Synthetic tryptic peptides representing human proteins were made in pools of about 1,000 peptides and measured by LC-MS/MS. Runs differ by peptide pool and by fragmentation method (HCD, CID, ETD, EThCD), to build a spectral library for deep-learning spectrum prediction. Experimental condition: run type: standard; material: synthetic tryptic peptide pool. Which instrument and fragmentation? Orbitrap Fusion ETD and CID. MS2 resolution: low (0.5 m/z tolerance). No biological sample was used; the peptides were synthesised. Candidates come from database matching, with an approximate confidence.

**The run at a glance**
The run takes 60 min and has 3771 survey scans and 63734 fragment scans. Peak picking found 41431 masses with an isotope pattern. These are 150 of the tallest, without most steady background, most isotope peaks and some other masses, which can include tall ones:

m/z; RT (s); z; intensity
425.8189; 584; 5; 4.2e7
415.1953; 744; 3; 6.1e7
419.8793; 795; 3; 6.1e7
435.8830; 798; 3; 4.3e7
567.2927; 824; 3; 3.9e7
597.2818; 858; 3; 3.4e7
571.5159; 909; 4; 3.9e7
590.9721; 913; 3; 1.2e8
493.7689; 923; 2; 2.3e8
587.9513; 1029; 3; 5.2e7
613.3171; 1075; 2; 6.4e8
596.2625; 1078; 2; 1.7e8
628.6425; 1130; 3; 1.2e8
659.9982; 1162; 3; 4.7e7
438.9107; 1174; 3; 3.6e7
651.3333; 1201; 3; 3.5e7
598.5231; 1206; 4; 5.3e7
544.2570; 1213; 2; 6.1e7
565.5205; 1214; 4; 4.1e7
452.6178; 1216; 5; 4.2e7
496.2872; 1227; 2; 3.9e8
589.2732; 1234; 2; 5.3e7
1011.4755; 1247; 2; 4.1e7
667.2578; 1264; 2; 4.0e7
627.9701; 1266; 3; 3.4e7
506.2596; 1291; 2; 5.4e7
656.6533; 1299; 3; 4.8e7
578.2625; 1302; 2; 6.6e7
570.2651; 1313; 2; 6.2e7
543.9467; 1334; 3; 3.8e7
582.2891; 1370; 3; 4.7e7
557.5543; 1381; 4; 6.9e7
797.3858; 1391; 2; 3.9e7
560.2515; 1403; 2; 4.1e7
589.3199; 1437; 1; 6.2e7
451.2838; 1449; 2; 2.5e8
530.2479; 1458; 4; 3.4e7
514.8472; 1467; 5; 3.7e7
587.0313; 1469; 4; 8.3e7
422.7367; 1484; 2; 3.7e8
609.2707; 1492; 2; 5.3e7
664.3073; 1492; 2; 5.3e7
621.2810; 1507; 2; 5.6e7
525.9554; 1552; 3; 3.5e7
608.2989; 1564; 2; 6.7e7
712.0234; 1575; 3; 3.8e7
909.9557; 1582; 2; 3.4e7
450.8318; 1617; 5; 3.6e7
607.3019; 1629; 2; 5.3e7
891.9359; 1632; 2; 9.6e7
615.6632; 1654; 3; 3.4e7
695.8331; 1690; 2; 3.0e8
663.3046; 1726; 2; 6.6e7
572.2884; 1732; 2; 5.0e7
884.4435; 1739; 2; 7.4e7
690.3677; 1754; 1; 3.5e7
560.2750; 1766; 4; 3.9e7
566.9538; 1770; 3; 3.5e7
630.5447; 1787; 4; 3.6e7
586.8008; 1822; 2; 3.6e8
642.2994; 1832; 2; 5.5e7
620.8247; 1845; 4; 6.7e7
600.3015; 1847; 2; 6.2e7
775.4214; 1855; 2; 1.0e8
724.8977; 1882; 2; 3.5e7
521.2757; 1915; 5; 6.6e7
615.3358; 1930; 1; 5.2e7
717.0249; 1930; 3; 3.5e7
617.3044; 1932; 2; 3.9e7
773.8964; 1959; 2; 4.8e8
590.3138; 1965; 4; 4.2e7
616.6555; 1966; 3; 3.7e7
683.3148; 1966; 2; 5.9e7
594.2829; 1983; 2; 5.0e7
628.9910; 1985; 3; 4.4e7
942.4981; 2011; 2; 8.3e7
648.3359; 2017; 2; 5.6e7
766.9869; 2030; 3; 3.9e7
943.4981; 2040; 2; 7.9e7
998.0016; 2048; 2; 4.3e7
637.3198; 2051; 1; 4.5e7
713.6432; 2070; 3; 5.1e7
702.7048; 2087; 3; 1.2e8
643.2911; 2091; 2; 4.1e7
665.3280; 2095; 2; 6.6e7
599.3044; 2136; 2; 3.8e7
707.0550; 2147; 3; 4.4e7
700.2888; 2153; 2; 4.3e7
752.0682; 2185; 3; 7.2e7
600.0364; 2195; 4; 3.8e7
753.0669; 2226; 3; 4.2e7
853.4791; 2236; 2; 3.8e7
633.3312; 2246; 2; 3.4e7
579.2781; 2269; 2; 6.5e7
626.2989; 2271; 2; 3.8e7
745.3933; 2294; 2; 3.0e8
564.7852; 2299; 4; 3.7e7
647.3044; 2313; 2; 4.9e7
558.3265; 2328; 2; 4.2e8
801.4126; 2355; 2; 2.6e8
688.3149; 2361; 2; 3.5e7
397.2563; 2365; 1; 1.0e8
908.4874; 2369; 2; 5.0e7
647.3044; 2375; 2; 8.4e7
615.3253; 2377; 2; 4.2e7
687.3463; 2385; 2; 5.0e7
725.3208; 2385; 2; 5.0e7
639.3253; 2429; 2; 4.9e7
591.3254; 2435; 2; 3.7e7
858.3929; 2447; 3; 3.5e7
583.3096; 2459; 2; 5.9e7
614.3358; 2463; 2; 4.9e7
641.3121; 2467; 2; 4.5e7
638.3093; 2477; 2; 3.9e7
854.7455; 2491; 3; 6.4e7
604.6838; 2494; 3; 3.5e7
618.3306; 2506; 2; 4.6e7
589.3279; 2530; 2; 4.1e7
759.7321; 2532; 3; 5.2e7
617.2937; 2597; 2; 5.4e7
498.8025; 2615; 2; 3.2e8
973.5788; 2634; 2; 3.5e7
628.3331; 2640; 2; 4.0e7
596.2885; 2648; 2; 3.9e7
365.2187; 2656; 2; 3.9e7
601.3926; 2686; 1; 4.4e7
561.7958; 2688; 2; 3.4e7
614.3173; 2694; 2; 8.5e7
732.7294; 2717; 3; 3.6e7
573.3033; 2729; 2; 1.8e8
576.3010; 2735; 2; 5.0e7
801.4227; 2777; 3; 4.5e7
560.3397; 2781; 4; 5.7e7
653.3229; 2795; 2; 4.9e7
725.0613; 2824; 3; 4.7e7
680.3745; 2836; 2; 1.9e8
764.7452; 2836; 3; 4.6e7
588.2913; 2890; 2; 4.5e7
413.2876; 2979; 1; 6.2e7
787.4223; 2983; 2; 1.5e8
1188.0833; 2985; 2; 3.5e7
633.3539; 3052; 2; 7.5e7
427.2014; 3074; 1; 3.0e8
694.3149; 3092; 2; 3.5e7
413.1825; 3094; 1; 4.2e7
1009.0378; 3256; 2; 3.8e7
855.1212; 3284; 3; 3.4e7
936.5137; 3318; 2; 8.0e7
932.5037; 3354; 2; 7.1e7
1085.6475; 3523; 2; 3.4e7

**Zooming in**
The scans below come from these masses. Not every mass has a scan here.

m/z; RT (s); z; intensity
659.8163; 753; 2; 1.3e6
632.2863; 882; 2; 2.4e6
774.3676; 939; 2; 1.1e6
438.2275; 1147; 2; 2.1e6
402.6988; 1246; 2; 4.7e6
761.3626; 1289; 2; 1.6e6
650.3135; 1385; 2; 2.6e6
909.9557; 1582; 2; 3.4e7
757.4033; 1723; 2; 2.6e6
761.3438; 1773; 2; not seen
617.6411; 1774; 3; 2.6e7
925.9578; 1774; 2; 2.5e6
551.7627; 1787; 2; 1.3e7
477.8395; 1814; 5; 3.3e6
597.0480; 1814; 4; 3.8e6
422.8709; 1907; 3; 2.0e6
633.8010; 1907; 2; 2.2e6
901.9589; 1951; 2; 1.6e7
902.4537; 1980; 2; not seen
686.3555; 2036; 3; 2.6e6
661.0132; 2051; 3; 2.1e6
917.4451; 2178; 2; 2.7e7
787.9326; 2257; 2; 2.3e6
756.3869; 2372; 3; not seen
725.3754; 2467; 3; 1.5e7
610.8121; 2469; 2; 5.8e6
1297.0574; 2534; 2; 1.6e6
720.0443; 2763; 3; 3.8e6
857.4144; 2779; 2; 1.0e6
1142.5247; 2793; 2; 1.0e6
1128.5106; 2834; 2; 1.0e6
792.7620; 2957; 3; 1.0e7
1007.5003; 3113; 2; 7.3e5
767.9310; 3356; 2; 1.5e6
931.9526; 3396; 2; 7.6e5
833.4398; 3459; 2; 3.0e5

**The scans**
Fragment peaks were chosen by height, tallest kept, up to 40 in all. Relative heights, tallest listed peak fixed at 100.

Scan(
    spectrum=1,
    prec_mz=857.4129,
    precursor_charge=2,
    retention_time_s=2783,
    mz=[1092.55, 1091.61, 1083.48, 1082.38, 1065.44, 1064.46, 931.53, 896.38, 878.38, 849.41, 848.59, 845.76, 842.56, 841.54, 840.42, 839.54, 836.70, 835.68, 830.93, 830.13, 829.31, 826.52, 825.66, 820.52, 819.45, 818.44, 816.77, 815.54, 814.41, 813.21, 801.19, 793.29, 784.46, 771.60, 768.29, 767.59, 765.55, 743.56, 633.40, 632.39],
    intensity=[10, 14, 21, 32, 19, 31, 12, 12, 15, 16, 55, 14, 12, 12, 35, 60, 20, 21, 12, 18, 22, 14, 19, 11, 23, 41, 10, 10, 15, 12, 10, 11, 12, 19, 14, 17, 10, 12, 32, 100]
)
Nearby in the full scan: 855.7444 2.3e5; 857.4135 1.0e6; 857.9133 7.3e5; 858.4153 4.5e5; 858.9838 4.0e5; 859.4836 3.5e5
Best match: TATSDFC[Carbamidomethyl]LWPSTLSK
Reliability: strong, 90%
Assigned peaks: 632.39 y6, 848.59 precursor-H2O^2, 818.44 y7, 633.40 y6+i, 1082.38 b9, 1064.46 b9-H2O, 819.45 y7+i, 1083.48 b9+i, 1065.44 b9-H2O+i, 771.60 y13^2, 878.38 b8-H2O, 1091.61 y9, 931.53 y8, 896.38 b8, 1092.55 y9+i

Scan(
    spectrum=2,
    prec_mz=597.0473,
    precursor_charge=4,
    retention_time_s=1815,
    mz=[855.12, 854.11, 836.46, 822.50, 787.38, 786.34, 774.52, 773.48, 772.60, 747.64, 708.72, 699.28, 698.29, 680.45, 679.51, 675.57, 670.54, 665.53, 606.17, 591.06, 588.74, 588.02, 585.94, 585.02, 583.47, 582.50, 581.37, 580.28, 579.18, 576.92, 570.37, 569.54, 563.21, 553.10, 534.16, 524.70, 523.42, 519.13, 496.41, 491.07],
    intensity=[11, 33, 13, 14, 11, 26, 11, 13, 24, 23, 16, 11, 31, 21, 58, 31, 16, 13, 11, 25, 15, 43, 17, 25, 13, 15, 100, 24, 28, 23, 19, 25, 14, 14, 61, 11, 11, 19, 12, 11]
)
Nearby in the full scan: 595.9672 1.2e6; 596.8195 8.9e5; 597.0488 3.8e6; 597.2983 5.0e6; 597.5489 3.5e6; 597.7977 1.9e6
Best match: RPVGIGVYGHPSHLESEFEM[Oxidation]K
Reliability: very strong, 99%
Assigned peaks: 534.16 b15^3, 679.51 b7 or b13^2, 854.11 y14^2, 675.57 y11^2, 698.29 b19^3, 786.34 y6, 772.60 y13^2, 519.13 b10^2, 787.38 y6+i, 523.42 b5

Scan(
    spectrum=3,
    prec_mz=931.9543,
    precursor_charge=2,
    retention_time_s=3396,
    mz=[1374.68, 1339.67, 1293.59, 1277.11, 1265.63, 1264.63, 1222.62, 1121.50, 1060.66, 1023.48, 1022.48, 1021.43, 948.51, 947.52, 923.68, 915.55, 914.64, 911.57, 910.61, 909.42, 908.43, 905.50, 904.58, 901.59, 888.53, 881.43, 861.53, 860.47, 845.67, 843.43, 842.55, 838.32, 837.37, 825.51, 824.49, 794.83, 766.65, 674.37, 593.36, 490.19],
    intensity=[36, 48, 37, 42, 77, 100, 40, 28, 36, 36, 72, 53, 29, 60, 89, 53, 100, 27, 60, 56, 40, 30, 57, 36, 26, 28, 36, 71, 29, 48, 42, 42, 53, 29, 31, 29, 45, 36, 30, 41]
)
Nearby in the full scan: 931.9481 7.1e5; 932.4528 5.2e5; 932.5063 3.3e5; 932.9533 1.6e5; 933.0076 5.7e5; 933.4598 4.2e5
Best match: EEAQLATVLAYALSSHC[Carbamidomethyl]
Reliability: strong, 90%
Assigned peaks: 837.37 y7, 1021.43 y9, 842.55 b8, 490.19 y4, 908.43 y8, 674.37 y6

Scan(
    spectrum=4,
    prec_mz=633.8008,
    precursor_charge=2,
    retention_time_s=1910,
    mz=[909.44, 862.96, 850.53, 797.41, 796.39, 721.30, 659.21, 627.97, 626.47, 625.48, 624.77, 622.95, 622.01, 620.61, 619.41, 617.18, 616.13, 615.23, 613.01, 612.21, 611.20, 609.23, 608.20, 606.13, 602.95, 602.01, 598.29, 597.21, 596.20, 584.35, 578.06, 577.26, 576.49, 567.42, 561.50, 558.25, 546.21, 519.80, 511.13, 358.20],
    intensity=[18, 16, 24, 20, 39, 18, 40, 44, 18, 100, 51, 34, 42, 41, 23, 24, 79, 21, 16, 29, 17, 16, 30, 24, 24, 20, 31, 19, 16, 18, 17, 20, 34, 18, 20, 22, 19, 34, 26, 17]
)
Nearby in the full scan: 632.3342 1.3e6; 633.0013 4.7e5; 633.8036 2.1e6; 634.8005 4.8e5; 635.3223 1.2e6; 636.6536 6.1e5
Best match: DIELHLESSSH
Reliability: very strong, 99%
Assigned peaks: 624.77 precursor-H2O^2, 659.21 y6, 796.39 y7, 519.80 y9^2, 576.49 y10^2, 608.20 b5, 850.53 b7, 797.41 y7+i, 546.21 y5, 721.30 b6, 909.44 y8, 358.20 b3

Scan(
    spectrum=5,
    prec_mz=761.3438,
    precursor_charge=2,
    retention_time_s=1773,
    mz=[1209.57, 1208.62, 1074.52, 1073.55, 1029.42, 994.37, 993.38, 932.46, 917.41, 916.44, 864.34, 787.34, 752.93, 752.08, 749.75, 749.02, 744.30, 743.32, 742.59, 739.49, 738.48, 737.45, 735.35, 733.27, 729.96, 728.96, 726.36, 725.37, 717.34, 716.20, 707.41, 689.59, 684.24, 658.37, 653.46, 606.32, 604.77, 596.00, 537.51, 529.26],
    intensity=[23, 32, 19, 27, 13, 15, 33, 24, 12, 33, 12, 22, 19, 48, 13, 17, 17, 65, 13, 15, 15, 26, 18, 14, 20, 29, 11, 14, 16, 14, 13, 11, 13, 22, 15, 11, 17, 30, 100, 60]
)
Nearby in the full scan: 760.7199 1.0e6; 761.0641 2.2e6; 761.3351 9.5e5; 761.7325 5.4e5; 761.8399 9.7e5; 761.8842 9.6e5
Best match: SEEFLEEEPEQR
Reliability: very strong, 99%
Assigned peaks: 529.26 y4, 752.08 precursor-H2O^2, 916.44 y7, 993.38 b8, 787.34 y6, 658.37 y5, 735.35 b6, 717.34 b6-H2O, 994.37 b8+i, 653.46 y10^2, 1029.42 y8, 917.41 y7+i, 864.34 b7, 606.32 b5

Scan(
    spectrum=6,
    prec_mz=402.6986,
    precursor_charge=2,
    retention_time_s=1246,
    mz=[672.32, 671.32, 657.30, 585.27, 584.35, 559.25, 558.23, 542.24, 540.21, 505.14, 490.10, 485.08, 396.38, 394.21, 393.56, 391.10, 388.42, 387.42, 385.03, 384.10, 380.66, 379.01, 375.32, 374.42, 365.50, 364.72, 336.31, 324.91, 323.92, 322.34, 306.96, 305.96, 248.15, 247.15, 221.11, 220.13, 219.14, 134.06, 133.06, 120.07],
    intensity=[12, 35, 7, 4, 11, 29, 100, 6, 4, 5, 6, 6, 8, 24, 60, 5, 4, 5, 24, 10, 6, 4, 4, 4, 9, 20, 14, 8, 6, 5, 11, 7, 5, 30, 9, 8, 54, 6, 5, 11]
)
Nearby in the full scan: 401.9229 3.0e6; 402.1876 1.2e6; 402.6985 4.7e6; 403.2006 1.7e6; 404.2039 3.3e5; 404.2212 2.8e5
Best match: FVTHVSD
Reliability: very strong, 99%
Assigned peaks: 558.23 y5, 393.56 precursor-H2O^2, 219.14 a2, 671.32 b6, 247.15 b2, 559.25 y5+i, 336.31 b6^2, 672.32 b6+i, 584.35 b5, 221.11 y2, 657.30 y6, 485.08 b4, 134.06 y1, 540.21 y5-H2O, 585.27 b5+i

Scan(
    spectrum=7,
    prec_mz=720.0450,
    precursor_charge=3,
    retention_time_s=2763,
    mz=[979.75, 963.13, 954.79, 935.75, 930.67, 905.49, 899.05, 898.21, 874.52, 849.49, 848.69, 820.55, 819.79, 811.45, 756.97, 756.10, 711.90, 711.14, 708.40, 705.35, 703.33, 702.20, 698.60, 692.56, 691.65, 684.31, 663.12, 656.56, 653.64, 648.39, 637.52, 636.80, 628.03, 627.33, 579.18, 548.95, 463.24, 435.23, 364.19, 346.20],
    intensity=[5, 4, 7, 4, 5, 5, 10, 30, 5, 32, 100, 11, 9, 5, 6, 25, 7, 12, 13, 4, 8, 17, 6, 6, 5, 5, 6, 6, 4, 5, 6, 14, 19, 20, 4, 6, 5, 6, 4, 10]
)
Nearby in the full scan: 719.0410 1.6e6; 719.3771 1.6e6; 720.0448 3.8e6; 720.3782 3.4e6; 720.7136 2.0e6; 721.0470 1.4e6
Best match: YSLVGQAWPGPLADMAPTRK
Reliability: strong, 90%
Assigned peaks: 848.69 y16^2, 898.21 y17^2, 756.10 y14^2, 627.33 y12^2, 702.20 b7-NH3, 636.80 y18^3, 346.20 b3-H2O, 819.79 y15^2, 954.79 y18^2, 463.24 b4, 648.39 b6, 905.49 b8, 364.19 b3

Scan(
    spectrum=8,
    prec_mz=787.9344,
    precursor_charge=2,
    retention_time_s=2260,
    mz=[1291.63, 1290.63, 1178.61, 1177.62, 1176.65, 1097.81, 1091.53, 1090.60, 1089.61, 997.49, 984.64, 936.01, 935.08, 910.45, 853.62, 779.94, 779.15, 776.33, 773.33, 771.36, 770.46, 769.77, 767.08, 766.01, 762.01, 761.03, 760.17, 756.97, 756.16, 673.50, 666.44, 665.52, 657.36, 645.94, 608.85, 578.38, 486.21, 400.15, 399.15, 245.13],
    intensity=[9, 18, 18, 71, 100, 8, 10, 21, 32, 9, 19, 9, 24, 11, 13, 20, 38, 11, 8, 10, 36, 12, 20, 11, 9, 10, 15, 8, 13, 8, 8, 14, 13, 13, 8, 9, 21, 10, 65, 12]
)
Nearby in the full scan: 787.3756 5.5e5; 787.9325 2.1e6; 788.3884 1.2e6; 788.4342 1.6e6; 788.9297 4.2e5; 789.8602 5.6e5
Best match: RQPPVSPLTLSPGPE
Reliability: very strong, 99%
Assigned peaks: 1176.65 b11, 1177.62 b11+i, 399.15 y4, 779.15 precursor-H2O^2, 1089.61 b10, 1090.60 b10+i, 486.21 y5, 1290.63 y13, 245.13 y2, 910.45 y9, 400.15 y4+i, 1291.63 y13+i, 997.49 y10, 578.38 b5

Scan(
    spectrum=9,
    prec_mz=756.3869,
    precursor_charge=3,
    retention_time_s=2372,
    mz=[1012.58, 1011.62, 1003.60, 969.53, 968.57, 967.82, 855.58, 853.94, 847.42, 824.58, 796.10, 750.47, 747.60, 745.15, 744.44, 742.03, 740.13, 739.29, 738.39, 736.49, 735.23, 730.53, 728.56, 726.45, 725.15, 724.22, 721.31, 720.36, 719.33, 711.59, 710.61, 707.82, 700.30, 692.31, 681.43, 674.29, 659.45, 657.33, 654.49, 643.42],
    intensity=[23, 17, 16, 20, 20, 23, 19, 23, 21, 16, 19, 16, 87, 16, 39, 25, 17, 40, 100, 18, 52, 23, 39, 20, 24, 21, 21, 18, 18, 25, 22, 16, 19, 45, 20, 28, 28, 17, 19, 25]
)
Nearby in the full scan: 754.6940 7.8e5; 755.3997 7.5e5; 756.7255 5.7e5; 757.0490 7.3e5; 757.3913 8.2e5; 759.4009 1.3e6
Best match: no reliable match

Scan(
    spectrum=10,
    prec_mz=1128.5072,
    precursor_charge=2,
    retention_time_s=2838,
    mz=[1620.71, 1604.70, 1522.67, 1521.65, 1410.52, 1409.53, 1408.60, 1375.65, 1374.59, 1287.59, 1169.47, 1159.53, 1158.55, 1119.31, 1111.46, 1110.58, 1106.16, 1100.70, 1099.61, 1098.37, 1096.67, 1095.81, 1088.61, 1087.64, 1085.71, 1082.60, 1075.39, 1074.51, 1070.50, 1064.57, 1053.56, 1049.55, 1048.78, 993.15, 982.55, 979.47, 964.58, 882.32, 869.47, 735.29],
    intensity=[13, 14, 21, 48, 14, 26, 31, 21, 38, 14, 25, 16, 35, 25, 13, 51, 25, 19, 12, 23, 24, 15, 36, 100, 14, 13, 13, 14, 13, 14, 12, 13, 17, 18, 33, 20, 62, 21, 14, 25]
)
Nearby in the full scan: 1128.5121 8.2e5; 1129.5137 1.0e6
Best match: PFC[Carbamidomethyl]C[Carbamidomethyl]AVFSEAPNSWIVEDK
Reliability: strong, 90%
Assigned peaks: 1087.64 y9, 1521.65 y13, 1374.59 y12, 1088.61 y9+i, 1158.55 y10, 1169.47 b10, 1119.31 precursor-H2O^2, 735.29 b6, 1098.37 b9, 882.32 b7, 1375.65 y12+i, 1522.67 y13+i, 1159.53 y10+i, 1287.59 y11, 1620.71 y14, 1070.50 y9-NH3

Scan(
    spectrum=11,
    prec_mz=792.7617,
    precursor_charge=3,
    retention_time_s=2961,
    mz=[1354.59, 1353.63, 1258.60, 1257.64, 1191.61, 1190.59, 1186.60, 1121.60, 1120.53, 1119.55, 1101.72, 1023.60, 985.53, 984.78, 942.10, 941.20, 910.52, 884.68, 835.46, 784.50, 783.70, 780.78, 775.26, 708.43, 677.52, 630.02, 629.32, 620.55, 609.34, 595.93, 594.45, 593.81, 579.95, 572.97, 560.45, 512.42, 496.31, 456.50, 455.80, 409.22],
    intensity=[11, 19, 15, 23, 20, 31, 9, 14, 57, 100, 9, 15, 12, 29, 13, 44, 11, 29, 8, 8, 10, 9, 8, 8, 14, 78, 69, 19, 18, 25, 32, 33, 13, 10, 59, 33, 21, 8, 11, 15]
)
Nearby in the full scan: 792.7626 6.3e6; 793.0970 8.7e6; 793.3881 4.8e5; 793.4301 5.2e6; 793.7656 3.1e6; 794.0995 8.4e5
Best match: SSRPAALQVLYAPQDAVLSSFR
Reliability: very strong, 99%
Assigned peaks: 1119.55 y10, 629.32 b12^2, 560.45 y10^2, 1120.53 y10+i, 941.20 b18^2, 512.42 b10^2, 593.81 b11^2, 1190.59 y11, 884.68 b17^2, 984.78 b19^2, 595.93 y11^2, 1257.64 b12, 496.31 y4, 1191.61 y11+i, 620.55 b12-H2O^2, 1353.63 y12, 609.34 y5, 1258.60 b12+i, 409.22 y3, 1023.60 b10, 677.52 y12^2, 910.52 b9, 455.80 b9^2, 1354.59 y12+i, 783.70 y14^2, 1186.60 b11, 1101.72 y20^2 or b21^2, 708.43 y6

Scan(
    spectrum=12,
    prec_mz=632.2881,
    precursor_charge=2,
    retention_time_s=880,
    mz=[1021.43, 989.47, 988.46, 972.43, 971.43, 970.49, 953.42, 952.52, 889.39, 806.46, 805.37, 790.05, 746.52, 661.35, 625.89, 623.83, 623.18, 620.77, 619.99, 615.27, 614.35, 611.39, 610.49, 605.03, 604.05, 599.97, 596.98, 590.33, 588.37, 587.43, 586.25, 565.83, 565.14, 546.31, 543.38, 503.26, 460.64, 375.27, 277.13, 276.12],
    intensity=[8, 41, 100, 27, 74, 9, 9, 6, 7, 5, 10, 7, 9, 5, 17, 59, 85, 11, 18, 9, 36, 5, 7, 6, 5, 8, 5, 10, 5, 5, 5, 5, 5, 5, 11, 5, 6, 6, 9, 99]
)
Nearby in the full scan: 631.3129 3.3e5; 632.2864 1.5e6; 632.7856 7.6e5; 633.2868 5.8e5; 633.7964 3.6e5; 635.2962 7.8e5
Best match: QNSEGSASKVPC[Carbamidomethyl]
Reliability: very strong, 99%
Assigned peaks: 988.46 b10, 276.12 y2, 623.18 precursor-H2O^2, 971.43 b10-NH3, 989.47 b10+i, 972.43 b10-NH3+i, 543.38 b11^2, 805.37 y8, 590.33 y5, 970.49 b10-H2O, 1021.43 y10, 889.39 b9, 375.27 y3, 586.25 b6-NH3, 661.35 y6, 503.26 y4, 806.46 y8+i

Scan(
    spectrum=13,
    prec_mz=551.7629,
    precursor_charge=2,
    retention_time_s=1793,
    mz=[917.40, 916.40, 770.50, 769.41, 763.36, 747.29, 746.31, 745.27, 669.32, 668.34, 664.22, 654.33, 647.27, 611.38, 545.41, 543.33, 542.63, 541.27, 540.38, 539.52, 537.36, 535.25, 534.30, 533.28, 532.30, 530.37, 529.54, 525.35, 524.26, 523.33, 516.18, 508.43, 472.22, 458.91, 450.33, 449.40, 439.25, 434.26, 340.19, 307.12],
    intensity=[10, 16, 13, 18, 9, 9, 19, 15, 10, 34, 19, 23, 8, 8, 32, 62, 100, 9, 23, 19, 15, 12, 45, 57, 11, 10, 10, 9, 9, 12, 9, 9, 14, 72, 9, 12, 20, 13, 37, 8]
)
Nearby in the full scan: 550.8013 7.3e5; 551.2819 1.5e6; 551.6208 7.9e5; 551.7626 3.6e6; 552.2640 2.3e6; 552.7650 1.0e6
Best match: ADFDNTVAIH
Reliability: very strong, 99%
Assigned peaks: 542.63 precursor-H2O^2, 458.91 y8^2, 340.19 y3, 540.38 y5, 654.33 y6, 439.25 y4, 664.22 b6, 746.31 b7-NH3, 769.41 y7, 916.40 y8, 745.27 b7-H2O, 917.40 y8+i, 763.36 b7, 541.27 y5+i, 747.29 b7-NH3+i, 647.27 b6-NH3

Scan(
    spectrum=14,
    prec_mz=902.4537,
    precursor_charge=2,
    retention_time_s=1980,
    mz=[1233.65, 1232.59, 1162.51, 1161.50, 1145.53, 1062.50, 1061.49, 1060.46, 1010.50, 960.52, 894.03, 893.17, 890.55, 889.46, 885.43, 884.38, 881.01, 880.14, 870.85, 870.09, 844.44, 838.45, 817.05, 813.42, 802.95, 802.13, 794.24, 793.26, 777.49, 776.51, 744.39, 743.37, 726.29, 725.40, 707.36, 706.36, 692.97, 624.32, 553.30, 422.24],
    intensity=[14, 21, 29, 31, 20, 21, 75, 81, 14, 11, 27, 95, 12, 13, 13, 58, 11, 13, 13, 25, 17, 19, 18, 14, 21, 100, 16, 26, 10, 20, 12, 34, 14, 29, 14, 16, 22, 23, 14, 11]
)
Best match: SLPAAMATPAVSGSN[Deamidated]SVSR
Reliability: moderate, 80%
Could also be: something unlisted (very weak, 20%)
Assigned peaks: 802.13 y17^2, 1061.49 y11, 743.37 b8, 725.40 b8-H2O, 624.32 b7-H2O, 1062.50 y11+i, 1145.53 y12-NH3, 553.30 b6-H2O, 1010.50 b11, 726.29 b8-H2O+i, 744.39 b8+i, 422.24 b5-H2O

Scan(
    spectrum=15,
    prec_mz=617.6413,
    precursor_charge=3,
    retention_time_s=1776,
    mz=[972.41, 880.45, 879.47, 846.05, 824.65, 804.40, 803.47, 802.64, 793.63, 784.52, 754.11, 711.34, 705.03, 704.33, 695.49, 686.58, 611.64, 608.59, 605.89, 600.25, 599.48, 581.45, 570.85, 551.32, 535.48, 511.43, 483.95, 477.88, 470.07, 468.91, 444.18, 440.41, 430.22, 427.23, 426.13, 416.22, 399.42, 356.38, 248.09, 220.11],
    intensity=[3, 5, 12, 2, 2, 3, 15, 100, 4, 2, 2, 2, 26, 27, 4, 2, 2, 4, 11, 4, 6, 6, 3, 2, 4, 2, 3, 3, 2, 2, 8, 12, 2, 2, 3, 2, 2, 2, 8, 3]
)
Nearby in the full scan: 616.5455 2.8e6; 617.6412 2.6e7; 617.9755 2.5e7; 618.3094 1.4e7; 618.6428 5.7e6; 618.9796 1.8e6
Best match: C[Carbamidomethyl]SPVPGLSSSPSGSPLHGK
Reliability: very strong, 99%
Assigned peaks: 802.64 y17^2, 704.33 y15^2, 440.41 y9^2, 879.47 y9, 248.09 b2, 444.18 b4, 880.45 y9+i, 570.85 y12^2, 220.11 a2, 426.13 b4-H2O, 477.88 b10-H2O^2, 483.95 y10^2, 972.41 b10, 754.11 y16^2, 824.65 b17^2, 416.22 a4, 611.64 precursor-H2O^3, 711.34 b7, 551.32 y5

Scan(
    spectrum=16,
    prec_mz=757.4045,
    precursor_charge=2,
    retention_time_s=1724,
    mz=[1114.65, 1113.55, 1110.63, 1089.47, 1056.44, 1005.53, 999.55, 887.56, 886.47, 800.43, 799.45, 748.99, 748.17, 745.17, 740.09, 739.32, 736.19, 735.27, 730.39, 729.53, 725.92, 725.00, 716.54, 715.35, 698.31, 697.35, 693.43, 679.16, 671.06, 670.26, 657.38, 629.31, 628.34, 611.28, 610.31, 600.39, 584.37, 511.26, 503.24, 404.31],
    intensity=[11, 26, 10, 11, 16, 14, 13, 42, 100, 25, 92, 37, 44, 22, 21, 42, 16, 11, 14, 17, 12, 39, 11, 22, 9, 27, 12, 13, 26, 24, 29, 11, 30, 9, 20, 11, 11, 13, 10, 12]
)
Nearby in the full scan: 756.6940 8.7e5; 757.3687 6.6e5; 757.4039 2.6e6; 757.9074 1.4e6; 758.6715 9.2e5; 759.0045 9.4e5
Best match: VTAEGGLSPAQVTGAR
Reliability: very strong, 99%
Assigned peaks: 886.47 y9, 799.45 y8, 748.17 precursor-H2O^2, 887.56 y9+i, 628.34 b7, 657.38 y14^2, 697.35 b8-H2O, 1113.55 y12, 800.43 y8+i, 715.35 b8, 610.31 b7-H2O, 1056.44 y11, 999.55 y10, 404.31 y4, 629.31 b7+i, 716.54 b8+i, 1114.65 y12+i, 600.39 a7, 503.24 y5, 1110.63 b12, 698.31 b8-H2O+i, 611.28 b7-H2O+i

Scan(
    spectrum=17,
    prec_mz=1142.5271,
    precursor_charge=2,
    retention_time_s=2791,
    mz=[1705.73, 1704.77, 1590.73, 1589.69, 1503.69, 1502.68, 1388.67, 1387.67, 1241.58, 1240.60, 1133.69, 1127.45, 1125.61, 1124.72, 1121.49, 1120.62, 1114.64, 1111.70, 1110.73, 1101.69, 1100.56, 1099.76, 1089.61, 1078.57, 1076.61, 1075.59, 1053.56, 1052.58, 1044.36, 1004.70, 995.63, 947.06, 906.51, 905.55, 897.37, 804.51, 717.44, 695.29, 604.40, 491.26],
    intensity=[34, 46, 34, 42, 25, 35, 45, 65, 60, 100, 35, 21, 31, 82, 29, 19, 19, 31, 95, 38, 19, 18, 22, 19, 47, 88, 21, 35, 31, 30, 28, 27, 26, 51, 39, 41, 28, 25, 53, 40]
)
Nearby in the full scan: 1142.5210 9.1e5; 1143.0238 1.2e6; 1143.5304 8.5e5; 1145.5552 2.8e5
Best match: YLDGMDSDFTSM[Oxidation]TSLLTGSVK
Reliability: very strong, 99%
Assigned peaks: 1240.60 y12, 1387.67 y13, 1241.58 y12+i, 604.40 y6, 905.55 y9, 1704.77 y16, 1388.67 y13+i, 1589.69 y15, 804.51 y8, 491.26 y5, 897.37 b8, 1133.69 precursor-H2O^2, 1502.68 y14, 1052.58 y10, 1590.73 y15+i, 1705.73 y16+i, 1044.36 b9, 1004.70 y19^2, 1121.49 y11-H2O, 995.63 y19-H2O^2, 717.44 y7, 947.06 y18^2, 906.51 y9+i, 695.29 b6, 1503.69 y14+i, 1127.45 b10-H2O, 1053.56 y10+i

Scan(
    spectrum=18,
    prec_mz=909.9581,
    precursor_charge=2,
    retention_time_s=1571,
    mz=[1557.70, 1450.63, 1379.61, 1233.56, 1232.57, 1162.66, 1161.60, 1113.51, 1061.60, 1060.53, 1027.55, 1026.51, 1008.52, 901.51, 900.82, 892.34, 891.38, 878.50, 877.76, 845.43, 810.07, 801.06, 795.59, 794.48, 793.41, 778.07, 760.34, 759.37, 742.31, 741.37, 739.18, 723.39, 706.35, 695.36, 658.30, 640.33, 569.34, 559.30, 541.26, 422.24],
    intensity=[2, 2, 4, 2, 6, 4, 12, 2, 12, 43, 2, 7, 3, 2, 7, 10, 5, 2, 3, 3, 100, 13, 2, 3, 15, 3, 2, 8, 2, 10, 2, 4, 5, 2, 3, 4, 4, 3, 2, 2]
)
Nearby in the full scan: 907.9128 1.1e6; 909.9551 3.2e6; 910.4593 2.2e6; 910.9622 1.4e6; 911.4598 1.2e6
Best match: SLPAAM[Oxidation]ATPAVSGSNSVSR
Reliability: very strong, 99%
Assigned peaks: 810.07 y17^2, 1060.53 y11, 793.41 y8, 801.06 y17-H2O^2, 1061.60 y11+i, 1161.60 y12, 741.37 b8-H2O, 892.34 y9, 759.37 b8, 1026.51 b11, 1232.57 y13, 706.35 y7, 1379.61 y14, 1162.66 y12+i, 569.34 b6-H2O, 640.33 b7-H2O, 794.48 y8+i, 559.30 a6, 1008.52 b11-H2O, 658.30 b7, 1027.55 b11+i, 1113.51 b12, 1233.56 y13+i, 760.34 b8+i, 1557.70 b17, 422.24 b5-H2O

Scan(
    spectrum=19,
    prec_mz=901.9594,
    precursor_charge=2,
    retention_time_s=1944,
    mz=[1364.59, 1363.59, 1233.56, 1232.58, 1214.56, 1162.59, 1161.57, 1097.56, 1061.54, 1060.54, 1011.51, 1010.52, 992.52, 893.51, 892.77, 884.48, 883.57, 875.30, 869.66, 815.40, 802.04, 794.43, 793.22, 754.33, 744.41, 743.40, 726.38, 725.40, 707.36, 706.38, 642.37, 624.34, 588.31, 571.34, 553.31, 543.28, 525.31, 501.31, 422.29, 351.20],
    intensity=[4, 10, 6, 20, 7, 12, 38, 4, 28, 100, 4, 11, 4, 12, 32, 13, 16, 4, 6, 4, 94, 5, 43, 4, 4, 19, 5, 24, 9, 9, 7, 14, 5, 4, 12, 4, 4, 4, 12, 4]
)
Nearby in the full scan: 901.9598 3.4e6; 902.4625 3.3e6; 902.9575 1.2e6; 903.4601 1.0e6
Relative to scan 18, the neutral mass is about 16.00 Da lighter. The peaks in common include that scan's y7, y11, y12 and y13. Shifted by that mass: scan 18's b7 to 642.37, b8 to 743.40, b11 to 1010.52, b12 to 1097.56, y14 to 1363.59.
Best match: SLPAAMATPAVSGSNSVSR
Reliability: strong, 90%
Assigned peaks: 1060.54 y11, 802.04 y17^2, 793.22 y8 or y17-H2O^2, 1161.57 y12, 892.77 precursor-H2O^2, 1061.54 y11+i, 725.40 b8-H2O, 1232.58 y13, 743.40 b8, 624.34 b7-H2O, 1162.59 y12+i, 422.29 b5-H2O, 553.31 b6-H2O, 1010.52 b11, 1363.59 y14, 706.38 y7, 642.37 b7, 1214.56 y13-H2O, 1233.56 y13+i, 543.28 a6, 992.52 b11-H2O, 571.34 b6, 351.20 b4-H2O, 1097.56 b12, 744.41 b8+i, 1364.59 y14+i, 1011.51 b11+i

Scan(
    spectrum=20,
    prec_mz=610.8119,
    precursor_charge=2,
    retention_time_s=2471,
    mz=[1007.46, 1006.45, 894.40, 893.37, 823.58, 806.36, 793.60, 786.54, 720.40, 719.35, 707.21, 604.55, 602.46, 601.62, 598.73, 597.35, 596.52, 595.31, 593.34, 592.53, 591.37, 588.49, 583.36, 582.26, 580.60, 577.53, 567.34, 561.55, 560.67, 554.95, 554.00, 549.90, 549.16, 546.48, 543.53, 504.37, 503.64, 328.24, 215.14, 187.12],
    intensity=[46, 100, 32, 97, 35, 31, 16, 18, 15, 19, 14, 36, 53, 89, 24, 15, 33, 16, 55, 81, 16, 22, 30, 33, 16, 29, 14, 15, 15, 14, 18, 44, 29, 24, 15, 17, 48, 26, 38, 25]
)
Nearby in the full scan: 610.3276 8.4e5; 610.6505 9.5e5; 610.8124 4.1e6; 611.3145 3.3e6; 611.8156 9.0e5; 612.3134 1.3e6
Best match: TLISSTDFLSH
Reliability: strong, 85%
Could also be: TLISVGC[Carbamidomethyl]DLDK (very weak, 15%)
Different peptides fit this precursor.
Assigned peaks, taking the likeliest candidate: 1006.45 y9, 893.37 y8, 601.62 precursor-H2O^2, 503.64 y9^2, 1007.46 y9+i, 215.14 b2, 894.40 y8+i, 806.36 y7, 328.24 b3, 187.12 a2, 719.35 y6

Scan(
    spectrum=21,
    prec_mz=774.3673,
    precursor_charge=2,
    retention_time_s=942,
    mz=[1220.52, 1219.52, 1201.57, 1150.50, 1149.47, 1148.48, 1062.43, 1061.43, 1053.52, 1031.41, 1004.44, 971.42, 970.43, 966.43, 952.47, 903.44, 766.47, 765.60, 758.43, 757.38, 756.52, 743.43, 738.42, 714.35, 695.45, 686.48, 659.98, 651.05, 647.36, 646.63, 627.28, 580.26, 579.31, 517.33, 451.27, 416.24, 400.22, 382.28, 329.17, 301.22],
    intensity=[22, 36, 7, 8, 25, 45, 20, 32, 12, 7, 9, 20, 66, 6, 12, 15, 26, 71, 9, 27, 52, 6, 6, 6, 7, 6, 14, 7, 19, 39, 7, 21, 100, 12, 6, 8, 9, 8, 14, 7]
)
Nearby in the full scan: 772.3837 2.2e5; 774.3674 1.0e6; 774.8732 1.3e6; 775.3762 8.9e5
Best match: TGAVASGTQEETSGPR
Reliability: very strong, 99%
Assigned peaks: 765.60 precursor-H2O^2, 1148.48 y11, 1219.52 y12, 1061.43 y10, 1149.47 y11+i, 1220.52 y12+i, 1062.43 y10+i, 903.44 y8, 329.17 b4 or y3, 659.98 y13^2, 517.33 y5, 1004.44 y9, 400.22 b5, 416.24 y4, 382.28 b5-H2O, 627.28 b8-H2O, 301.22 a4, 695.45 y14^2, 1031.41 b11, 686.48 y14-H2O^2

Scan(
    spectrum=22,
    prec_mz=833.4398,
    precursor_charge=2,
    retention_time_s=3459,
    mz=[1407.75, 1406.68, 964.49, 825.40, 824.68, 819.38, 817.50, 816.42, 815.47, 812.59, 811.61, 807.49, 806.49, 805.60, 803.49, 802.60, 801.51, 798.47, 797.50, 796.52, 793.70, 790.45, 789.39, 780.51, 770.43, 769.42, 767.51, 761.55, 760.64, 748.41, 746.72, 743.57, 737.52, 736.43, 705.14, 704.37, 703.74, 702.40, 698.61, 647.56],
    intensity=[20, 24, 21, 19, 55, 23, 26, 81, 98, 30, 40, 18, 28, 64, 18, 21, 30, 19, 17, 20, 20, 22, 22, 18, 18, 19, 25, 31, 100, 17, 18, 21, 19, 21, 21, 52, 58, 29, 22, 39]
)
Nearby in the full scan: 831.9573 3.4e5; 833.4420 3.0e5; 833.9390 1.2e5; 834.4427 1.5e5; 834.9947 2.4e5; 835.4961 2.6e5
Best match: HLSDAIVEVEEALIQ
Reliability: moderate, 70%
Could also be: something unlisted (very weak, 30%)
Assigned peaks: 760.64 b14^2, 824.68 precursor-H2O^2, 647.56 b12^2, 801.51 y7, 702.40 y6, 1406.68 b13, 736.43 b7, 964.49 b9, 1407.75 b13+i

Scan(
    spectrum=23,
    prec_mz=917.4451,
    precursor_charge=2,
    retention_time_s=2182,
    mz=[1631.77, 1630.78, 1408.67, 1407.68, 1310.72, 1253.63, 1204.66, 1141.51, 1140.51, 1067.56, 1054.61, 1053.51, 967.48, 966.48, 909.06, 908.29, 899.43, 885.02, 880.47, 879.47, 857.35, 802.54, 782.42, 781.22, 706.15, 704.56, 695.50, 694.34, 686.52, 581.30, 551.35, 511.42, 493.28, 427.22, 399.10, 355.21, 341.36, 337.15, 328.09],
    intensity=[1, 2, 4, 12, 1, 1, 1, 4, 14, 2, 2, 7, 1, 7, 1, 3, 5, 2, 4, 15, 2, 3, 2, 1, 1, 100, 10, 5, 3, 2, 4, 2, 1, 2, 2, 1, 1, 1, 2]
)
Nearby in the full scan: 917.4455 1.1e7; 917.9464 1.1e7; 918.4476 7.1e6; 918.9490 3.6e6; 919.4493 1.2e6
Relative to scan 15, this peptide measures about 17.03 Da lighter. The peaks in common include that scan's y5, y9, y15^2 and y17^2. Shifted by that mass: scan 15's b4 to 427.22, b7 to 694.34.
Best match: C[Pyro-carbamidomethyl]SPVPGLSSSPSGSPLHGK
Reliability: moderate, 75%
Could also be: something unlisted (very weak, 25%)
Assigned peaks: 704.56 y15^2, 879.47 y9, 1140.51 y12, 1407.68 y15, 695.50 y7 or y15-H2O^2, 966.48 y10, 1053.51 y11, 694.34 b7, 1141.51 y12+i, 1408.67 y15+i, 880.47 y9+i, 551.35 y5, 802.54 y17^2, 581.30 b6, 1630.78 b17, 427.22 b4, 1054.61 y11+i, 782.42 y8, 328.09 b3, 1631.77 b17+i, 967.48 y10+i

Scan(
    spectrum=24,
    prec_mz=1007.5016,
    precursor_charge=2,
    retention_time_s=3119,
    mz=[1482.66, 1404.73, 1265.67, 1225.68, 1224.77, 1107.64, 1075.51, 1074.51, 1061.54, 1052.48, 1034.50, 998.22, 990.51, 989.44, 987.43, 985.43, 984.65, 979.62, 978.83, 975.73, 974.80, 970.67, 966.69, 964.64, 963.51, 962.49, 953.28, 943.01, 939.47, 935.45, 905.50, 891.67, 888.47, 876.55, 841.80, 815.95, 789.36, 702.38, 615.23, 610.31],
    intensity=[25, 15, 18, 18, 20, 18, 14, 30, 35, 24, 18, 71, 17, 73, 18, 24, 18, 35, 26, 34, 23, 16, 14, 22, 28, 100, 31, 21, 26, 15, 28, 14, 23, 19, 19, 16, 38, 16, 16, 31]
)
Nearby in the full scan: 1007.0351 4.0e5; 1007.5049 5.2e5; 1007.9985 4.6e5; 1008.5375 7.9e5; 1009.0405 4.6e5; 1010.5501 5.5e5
Best match: TMVSLGC[Carbamidomethyl]GFVGPVVGGWYK
Reliability: strong, 90%
Assigned peaks: 962.49 y9, 998.22 precursor-H2O^2, 1061.54 y10, 953.28 b9, 610.31 y5, 963.51 y9+i, 905.50 y8, 1482.66 y14, 1052.48 b10, 888.47 y8-NH3, 1265.67 y12, 1034.50 b10-H2O, 1404.73 b14, 935.45 b9-H2O, 891.67 y17^2

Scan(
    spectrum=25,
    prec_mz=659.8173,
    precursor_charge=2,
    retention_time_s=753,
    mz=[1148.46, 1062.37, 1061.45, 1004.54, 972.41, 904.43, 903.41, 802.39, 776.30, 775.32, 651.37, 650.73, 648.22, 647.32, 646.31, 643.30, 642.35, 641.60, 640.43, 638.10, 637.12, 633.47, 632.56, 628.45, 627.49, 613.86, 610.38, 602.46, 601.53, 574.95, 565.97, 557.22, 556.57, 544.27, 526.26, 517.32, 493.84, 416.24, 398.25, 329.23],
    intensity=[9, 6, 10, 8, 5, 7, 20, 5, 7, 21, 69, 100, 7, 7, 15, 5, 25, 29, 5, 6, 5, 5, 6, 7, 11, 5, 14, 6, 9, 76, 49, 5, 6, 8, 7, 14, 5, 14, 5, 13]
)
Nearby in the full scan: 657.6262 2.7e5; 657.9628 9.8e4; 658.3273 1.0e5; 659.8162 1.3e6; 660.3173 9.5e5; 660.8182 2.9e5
Relative to scan 21, the neutral mass is about 229.10 Da lighter. Shared peaks include scan 21's y5, y9, y10 and y11. Shifted by that mass: that scan's b11 to 802.39 (b8 here).
Best match: VASGTQEETSGPR
Reliability: very strong, 99%
Assigned peaks: 650.73 precursor-H2O^2, 574.95 y11^2, 565.97 y11-H2O^2, 775.32 y7, 903.41 y8 or b9, 646.31 y6, 517.32 y5, 610.38 y12^2, 416.24 y4 or b5, 329.23 y3, 1061.45 y10, 1148.46 y11, 601.53 y12-H2O^2, 544.27 b6, 1004.54 y9, 647.32 y6+i, 526.26 b6-H2O, 776.30 y7+i, 1062.37 y10+i, 493.84 y9-H2O^2, 972.41 b10-H2O, 802.39 b8

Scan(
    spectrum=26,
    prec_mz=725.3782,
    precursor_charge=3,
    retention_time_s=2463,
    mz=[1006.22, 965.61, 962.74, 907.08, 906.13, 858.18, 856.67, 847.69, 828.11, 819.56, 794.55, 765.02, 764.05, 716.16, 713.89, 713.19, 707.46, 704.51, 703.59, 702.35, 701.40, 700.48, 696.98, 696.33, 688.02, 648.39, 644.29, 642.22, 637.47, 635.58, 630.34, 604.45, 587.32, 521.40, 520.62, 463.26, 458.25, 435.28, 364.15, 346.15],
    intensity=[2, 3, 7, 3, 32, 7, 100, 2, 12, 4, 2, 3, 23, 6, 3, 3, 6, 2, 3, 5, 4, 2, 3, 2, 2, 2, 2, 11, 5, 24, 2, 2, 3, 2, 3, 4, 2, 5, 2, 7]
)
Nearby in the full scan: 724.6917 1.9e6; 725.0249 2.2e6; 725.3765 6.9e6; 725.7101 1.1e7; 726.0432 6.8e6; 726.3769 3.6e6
Relative to scan 7, this peptide measures about 16.00 Da heavier. The peaks in common include scan 7's b3, b4 and b6. Moved by the same mass, divided by the ion's charge: scan 7's y14^2 to 764.05, y15^2 to 828.11, y16^2 to 856.67, y17^2 to 906.13, y18^2 to 962.74.
Best match: YSLVGQAWPGPLADM[Oxidation]APTRK
Reliability: moderate, 70%
Could also be: YSLVGQAWP[Oxidation]GPLADMAPTRK (very weak, 20%); something unlisted (very weak, 10%)
Same sequence; the site is what is uncertain.
Assigned peaks, taking the likeliest candidate: 856.67 y16^2, 906.13 y17^2, 635.58 y12^2 or b12^2, 764.05 y14^2, 828.11 y15^2, 642.22 y18^3, 346.15 b3-H2O, 962.74 y18^2, 463.26 b4, 648.39 b6, 364.15 b3, 630.34 b6-H2O

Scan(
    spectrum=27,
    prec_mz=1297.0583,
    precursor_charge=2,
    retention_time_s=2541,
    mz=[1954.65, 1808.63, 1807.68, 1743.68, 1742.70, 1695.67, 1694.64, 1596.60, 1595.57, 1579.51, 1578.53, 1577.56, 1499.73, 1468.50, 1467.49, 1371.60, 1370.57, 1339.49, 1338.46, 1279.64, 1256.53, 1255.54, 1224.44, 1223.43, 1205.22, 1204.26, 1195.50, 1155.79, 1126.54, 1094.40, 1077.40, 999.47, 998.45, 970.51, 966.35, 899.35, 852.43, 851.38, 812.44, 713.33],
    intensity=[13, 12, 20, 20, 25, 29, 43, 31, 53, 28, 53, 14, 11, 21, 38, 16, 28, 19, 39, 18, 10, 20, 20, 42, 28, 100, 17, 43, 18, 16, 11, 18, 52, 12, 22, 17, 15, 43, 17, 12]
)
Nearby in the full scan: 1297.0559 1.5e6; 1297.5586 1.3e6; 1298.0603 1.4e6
Best match: WPPEEFLVQEDEQDNC[Carbamidomethyl]EETAK
Reliability: very strong, 99%
Assigned peaks: 1204.26 y20^2, 1578.53 y13-NH3, 1595.57 y13, 998.45 b8, 1155.79 y19^2, 1694.64 y14, 851.38 y7, 1223.43 y10, 1338.46 y11, 1467.49 y12, 1596.60 y13+i, 1695.67 y14+i, 1579.51 y13-NH3+i, 1370.57 b11, 1742.70 b14, 966.35 y8, 1468.50 y12+i, 1224.44 y10+i, 1255.54 b10, 1807.68 y15, 1743.68 b14+i, 1339.49 y11+i, 999.47 b8+i, 1126.54 b9, 899.35 b7, 1094.40 y9, 1371.60 b11+i, 852.43 y7+i, 1577.56 y13-H2O, 1954.65 y16, 1808.63 y15+i, 970.51 a8, 1077.40 y9-NH3, 1499.73 b12, 1256.53 b10+i

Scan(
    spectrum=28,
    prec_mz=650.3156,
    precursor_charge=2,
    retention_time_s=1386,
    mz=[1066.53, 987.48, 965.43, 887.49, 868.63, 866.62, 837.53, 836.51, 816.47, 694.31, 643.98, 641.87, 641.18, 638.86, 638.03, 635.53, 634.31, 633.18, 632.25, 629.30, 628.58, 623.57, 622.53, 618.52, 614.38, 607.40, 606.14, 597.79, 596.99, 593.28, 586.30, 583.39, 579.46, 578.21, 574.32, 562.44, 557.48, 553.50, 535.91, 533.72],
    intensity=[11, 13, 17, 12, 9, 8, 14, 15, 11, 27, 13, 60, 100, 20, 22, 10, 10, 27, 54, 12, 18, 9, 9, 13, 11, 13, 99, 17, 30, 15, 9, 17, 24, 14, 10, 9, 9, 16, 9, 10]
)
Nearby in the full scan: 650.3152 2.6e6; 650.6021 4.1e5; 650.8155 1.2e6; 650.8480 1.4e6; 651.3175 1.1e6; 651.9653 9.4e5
Best match: HNQIITEETGSA
Reliability: very strong, 99%
Assigned peaks: 641.18 precursor-H2O^2, 606.14 b5 or b11^2, 694.31 y7, 965.43 b8, 836.51 b7, 593.28 y6, 1066.53 b9

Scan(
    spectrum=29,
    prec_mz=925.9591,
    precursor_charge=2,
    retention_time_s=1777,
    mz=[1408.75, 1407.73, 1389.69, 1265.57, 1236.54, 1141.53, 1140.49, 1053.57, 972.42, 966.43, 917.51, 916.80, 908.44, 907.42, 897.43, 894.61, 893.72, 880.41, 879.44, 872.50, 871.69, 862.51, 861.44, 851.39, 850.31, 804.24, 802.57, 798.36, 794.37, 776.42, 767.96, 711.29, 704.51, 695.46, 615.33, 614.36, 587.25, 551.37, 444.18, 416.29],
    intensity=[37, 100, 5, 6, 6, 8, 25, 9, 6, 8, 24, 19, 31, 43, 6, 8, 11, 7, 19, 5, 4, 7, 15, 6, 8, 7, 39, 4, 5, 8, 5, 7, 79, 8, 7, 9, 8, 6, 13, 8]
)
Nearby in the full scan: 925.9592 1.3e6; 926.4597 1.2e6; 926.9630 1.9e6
The same neutral mass as scan 15, in a different charge state and at about the same time. Shared peaks include scan 15's b4, b7, b10, y5, y9, y15^2 and y17^2.
Best match: C[Carbamidomethyl]SPVPGLSSSPSGSPLHGK
Reliability: strong, 90%
Assigned peaks: 1407.73 y15, 704.51 y15^2, 802.57 y17^2, 1408.75 y15+i, 1140.49 y12, 879.44 y9, 916.80 precursor-H2O^2, 861.44 y9-H2O, 444.18 b4, 1053.57 y11, 416.29 a4, 695.46 y7, 966.43 y10, 1141.53 y12+i, 711.29 b7, 880.41 y9+i, 551.37 y5, 1236.54 y13-NH3, 972.42 b10, 1389.69 y15-H2O, 798.36 b8

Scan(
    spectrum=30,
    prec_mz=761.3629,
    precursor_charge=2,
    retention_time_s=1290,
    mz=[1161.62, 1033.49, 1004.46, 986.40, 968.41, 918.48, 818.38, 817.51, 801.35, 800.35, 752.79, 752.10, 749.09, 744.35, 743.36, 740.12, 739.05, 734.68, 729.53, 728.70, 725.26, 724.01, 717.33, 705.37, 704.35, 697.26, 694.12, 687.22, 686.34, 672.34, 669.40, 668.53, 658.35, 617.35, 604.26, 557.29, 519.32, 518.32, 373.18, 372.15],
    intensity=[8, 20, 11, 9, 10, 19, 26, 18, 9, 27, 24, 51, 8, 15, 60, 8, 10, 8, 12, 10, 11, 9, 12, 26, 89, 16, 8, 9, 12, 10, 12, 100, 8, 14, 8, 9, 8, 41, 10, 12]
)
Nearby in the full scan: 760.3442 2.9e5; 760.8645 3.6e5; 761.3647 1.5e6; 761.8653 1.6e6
Best match: GSESGADTISVNQTR
Reliability: very strong, 99%
Assigned peaks: 704.35 y6, 752.10 precursor-H2O^2, 518.32 y4, 800.35 b9-H2O, 818.38 b9, 1033.49 y9, 918.48 y8, 817.51 y7, 617.35 y5, 686.34 y6-H2O, 1004.46 b11, 801.35 b9-H2O+i, 986.40 b11-H2O, 604.26 b7, 519.32 y4+i, 1161.62 y11

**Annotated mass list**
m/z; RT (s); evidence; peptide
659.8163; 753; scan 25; VASGTQEETSGPR
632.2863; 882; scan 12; QNSEGSASKVPC[Carbamidomethyl]
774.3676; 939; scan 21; TGAVASGTQEETSGPR
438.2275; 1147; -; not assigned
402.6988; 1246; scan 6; FVTHVSD
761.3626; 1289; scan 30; GSESGADTISVNQTR
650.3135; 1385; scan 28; HNQIITEETGSA
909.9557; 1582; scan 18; SLPAAM[Oxidation]ATPAVSGSNSVSR
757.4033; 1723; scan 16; VTAEGGLSPAQVTGAR
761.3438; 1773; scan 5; SEEFLEEEPEQR
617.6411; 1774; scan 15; C[Carbamidomethyl]SPVPGLSSSPSGSPLHGK
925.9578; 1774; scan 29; C[Carbamidomethyl]SPVPGLSSSPSGSPLHGK
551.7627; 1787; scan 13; ADFDNTVAIH
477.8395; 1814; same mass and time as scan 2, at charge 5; RPVGIGVYGHPSHLESEFEM[Oxidation]K
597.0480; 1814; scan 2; RPVGIGVYGHPSHLESEFEM[Oxidation]K
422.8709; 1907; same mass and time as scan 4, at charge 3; DIELHLESSSH
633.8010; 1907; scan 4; DIELHLESSSH
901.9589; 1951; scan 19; SLPAAMATPAVSGSNSVSR
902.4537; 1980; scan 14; SLPAAMATPAVSGSN[Deamidated]SVSR (uncertain)
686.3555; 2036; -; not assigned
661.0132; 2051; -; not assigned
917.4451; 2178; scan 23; C[Pyro-carbamidomethyl]SPVPGLSSSPSGSPLHGK (uncertain)
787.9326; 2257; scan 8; RQPPVSPLTLSPGPE
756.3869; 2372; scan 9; not assigned
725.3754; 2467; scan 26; YSLVGQAWPGPLADM[Oxidation]APTRK (site uncertain)
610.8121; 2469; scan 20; TLISSTDFLSH
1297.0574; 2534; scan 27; WPPEEFLVQEDEQDNC[Carbamidomethyl]EETAK
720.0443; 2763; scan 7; YSLVGQAWPGPLADMAPTRK
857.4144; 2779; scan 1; TATSDFC[Carbamidomethyl]LWPSTLSK
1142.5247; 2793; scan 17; YLDGMDSDFTSM[Oxidation]TSLLTGSVK
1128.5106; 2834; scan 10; PFC[Carbamidomethyl]C[Carbamidomethyl]AVFSEAPNSWIVEDK
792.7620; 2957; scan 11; SSRPAALQVLYAPQDAVLSSFR
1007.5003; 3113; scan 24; TMVSLGC[Carbamidomethyl]GFVGPVVGGWYK
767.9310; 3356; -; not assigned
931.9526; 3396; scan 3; EEAQLATVLAYALSSHC[Carbamidomethyl]
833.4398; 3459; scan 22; HLSDAIVEVEEALIQ (uncertain)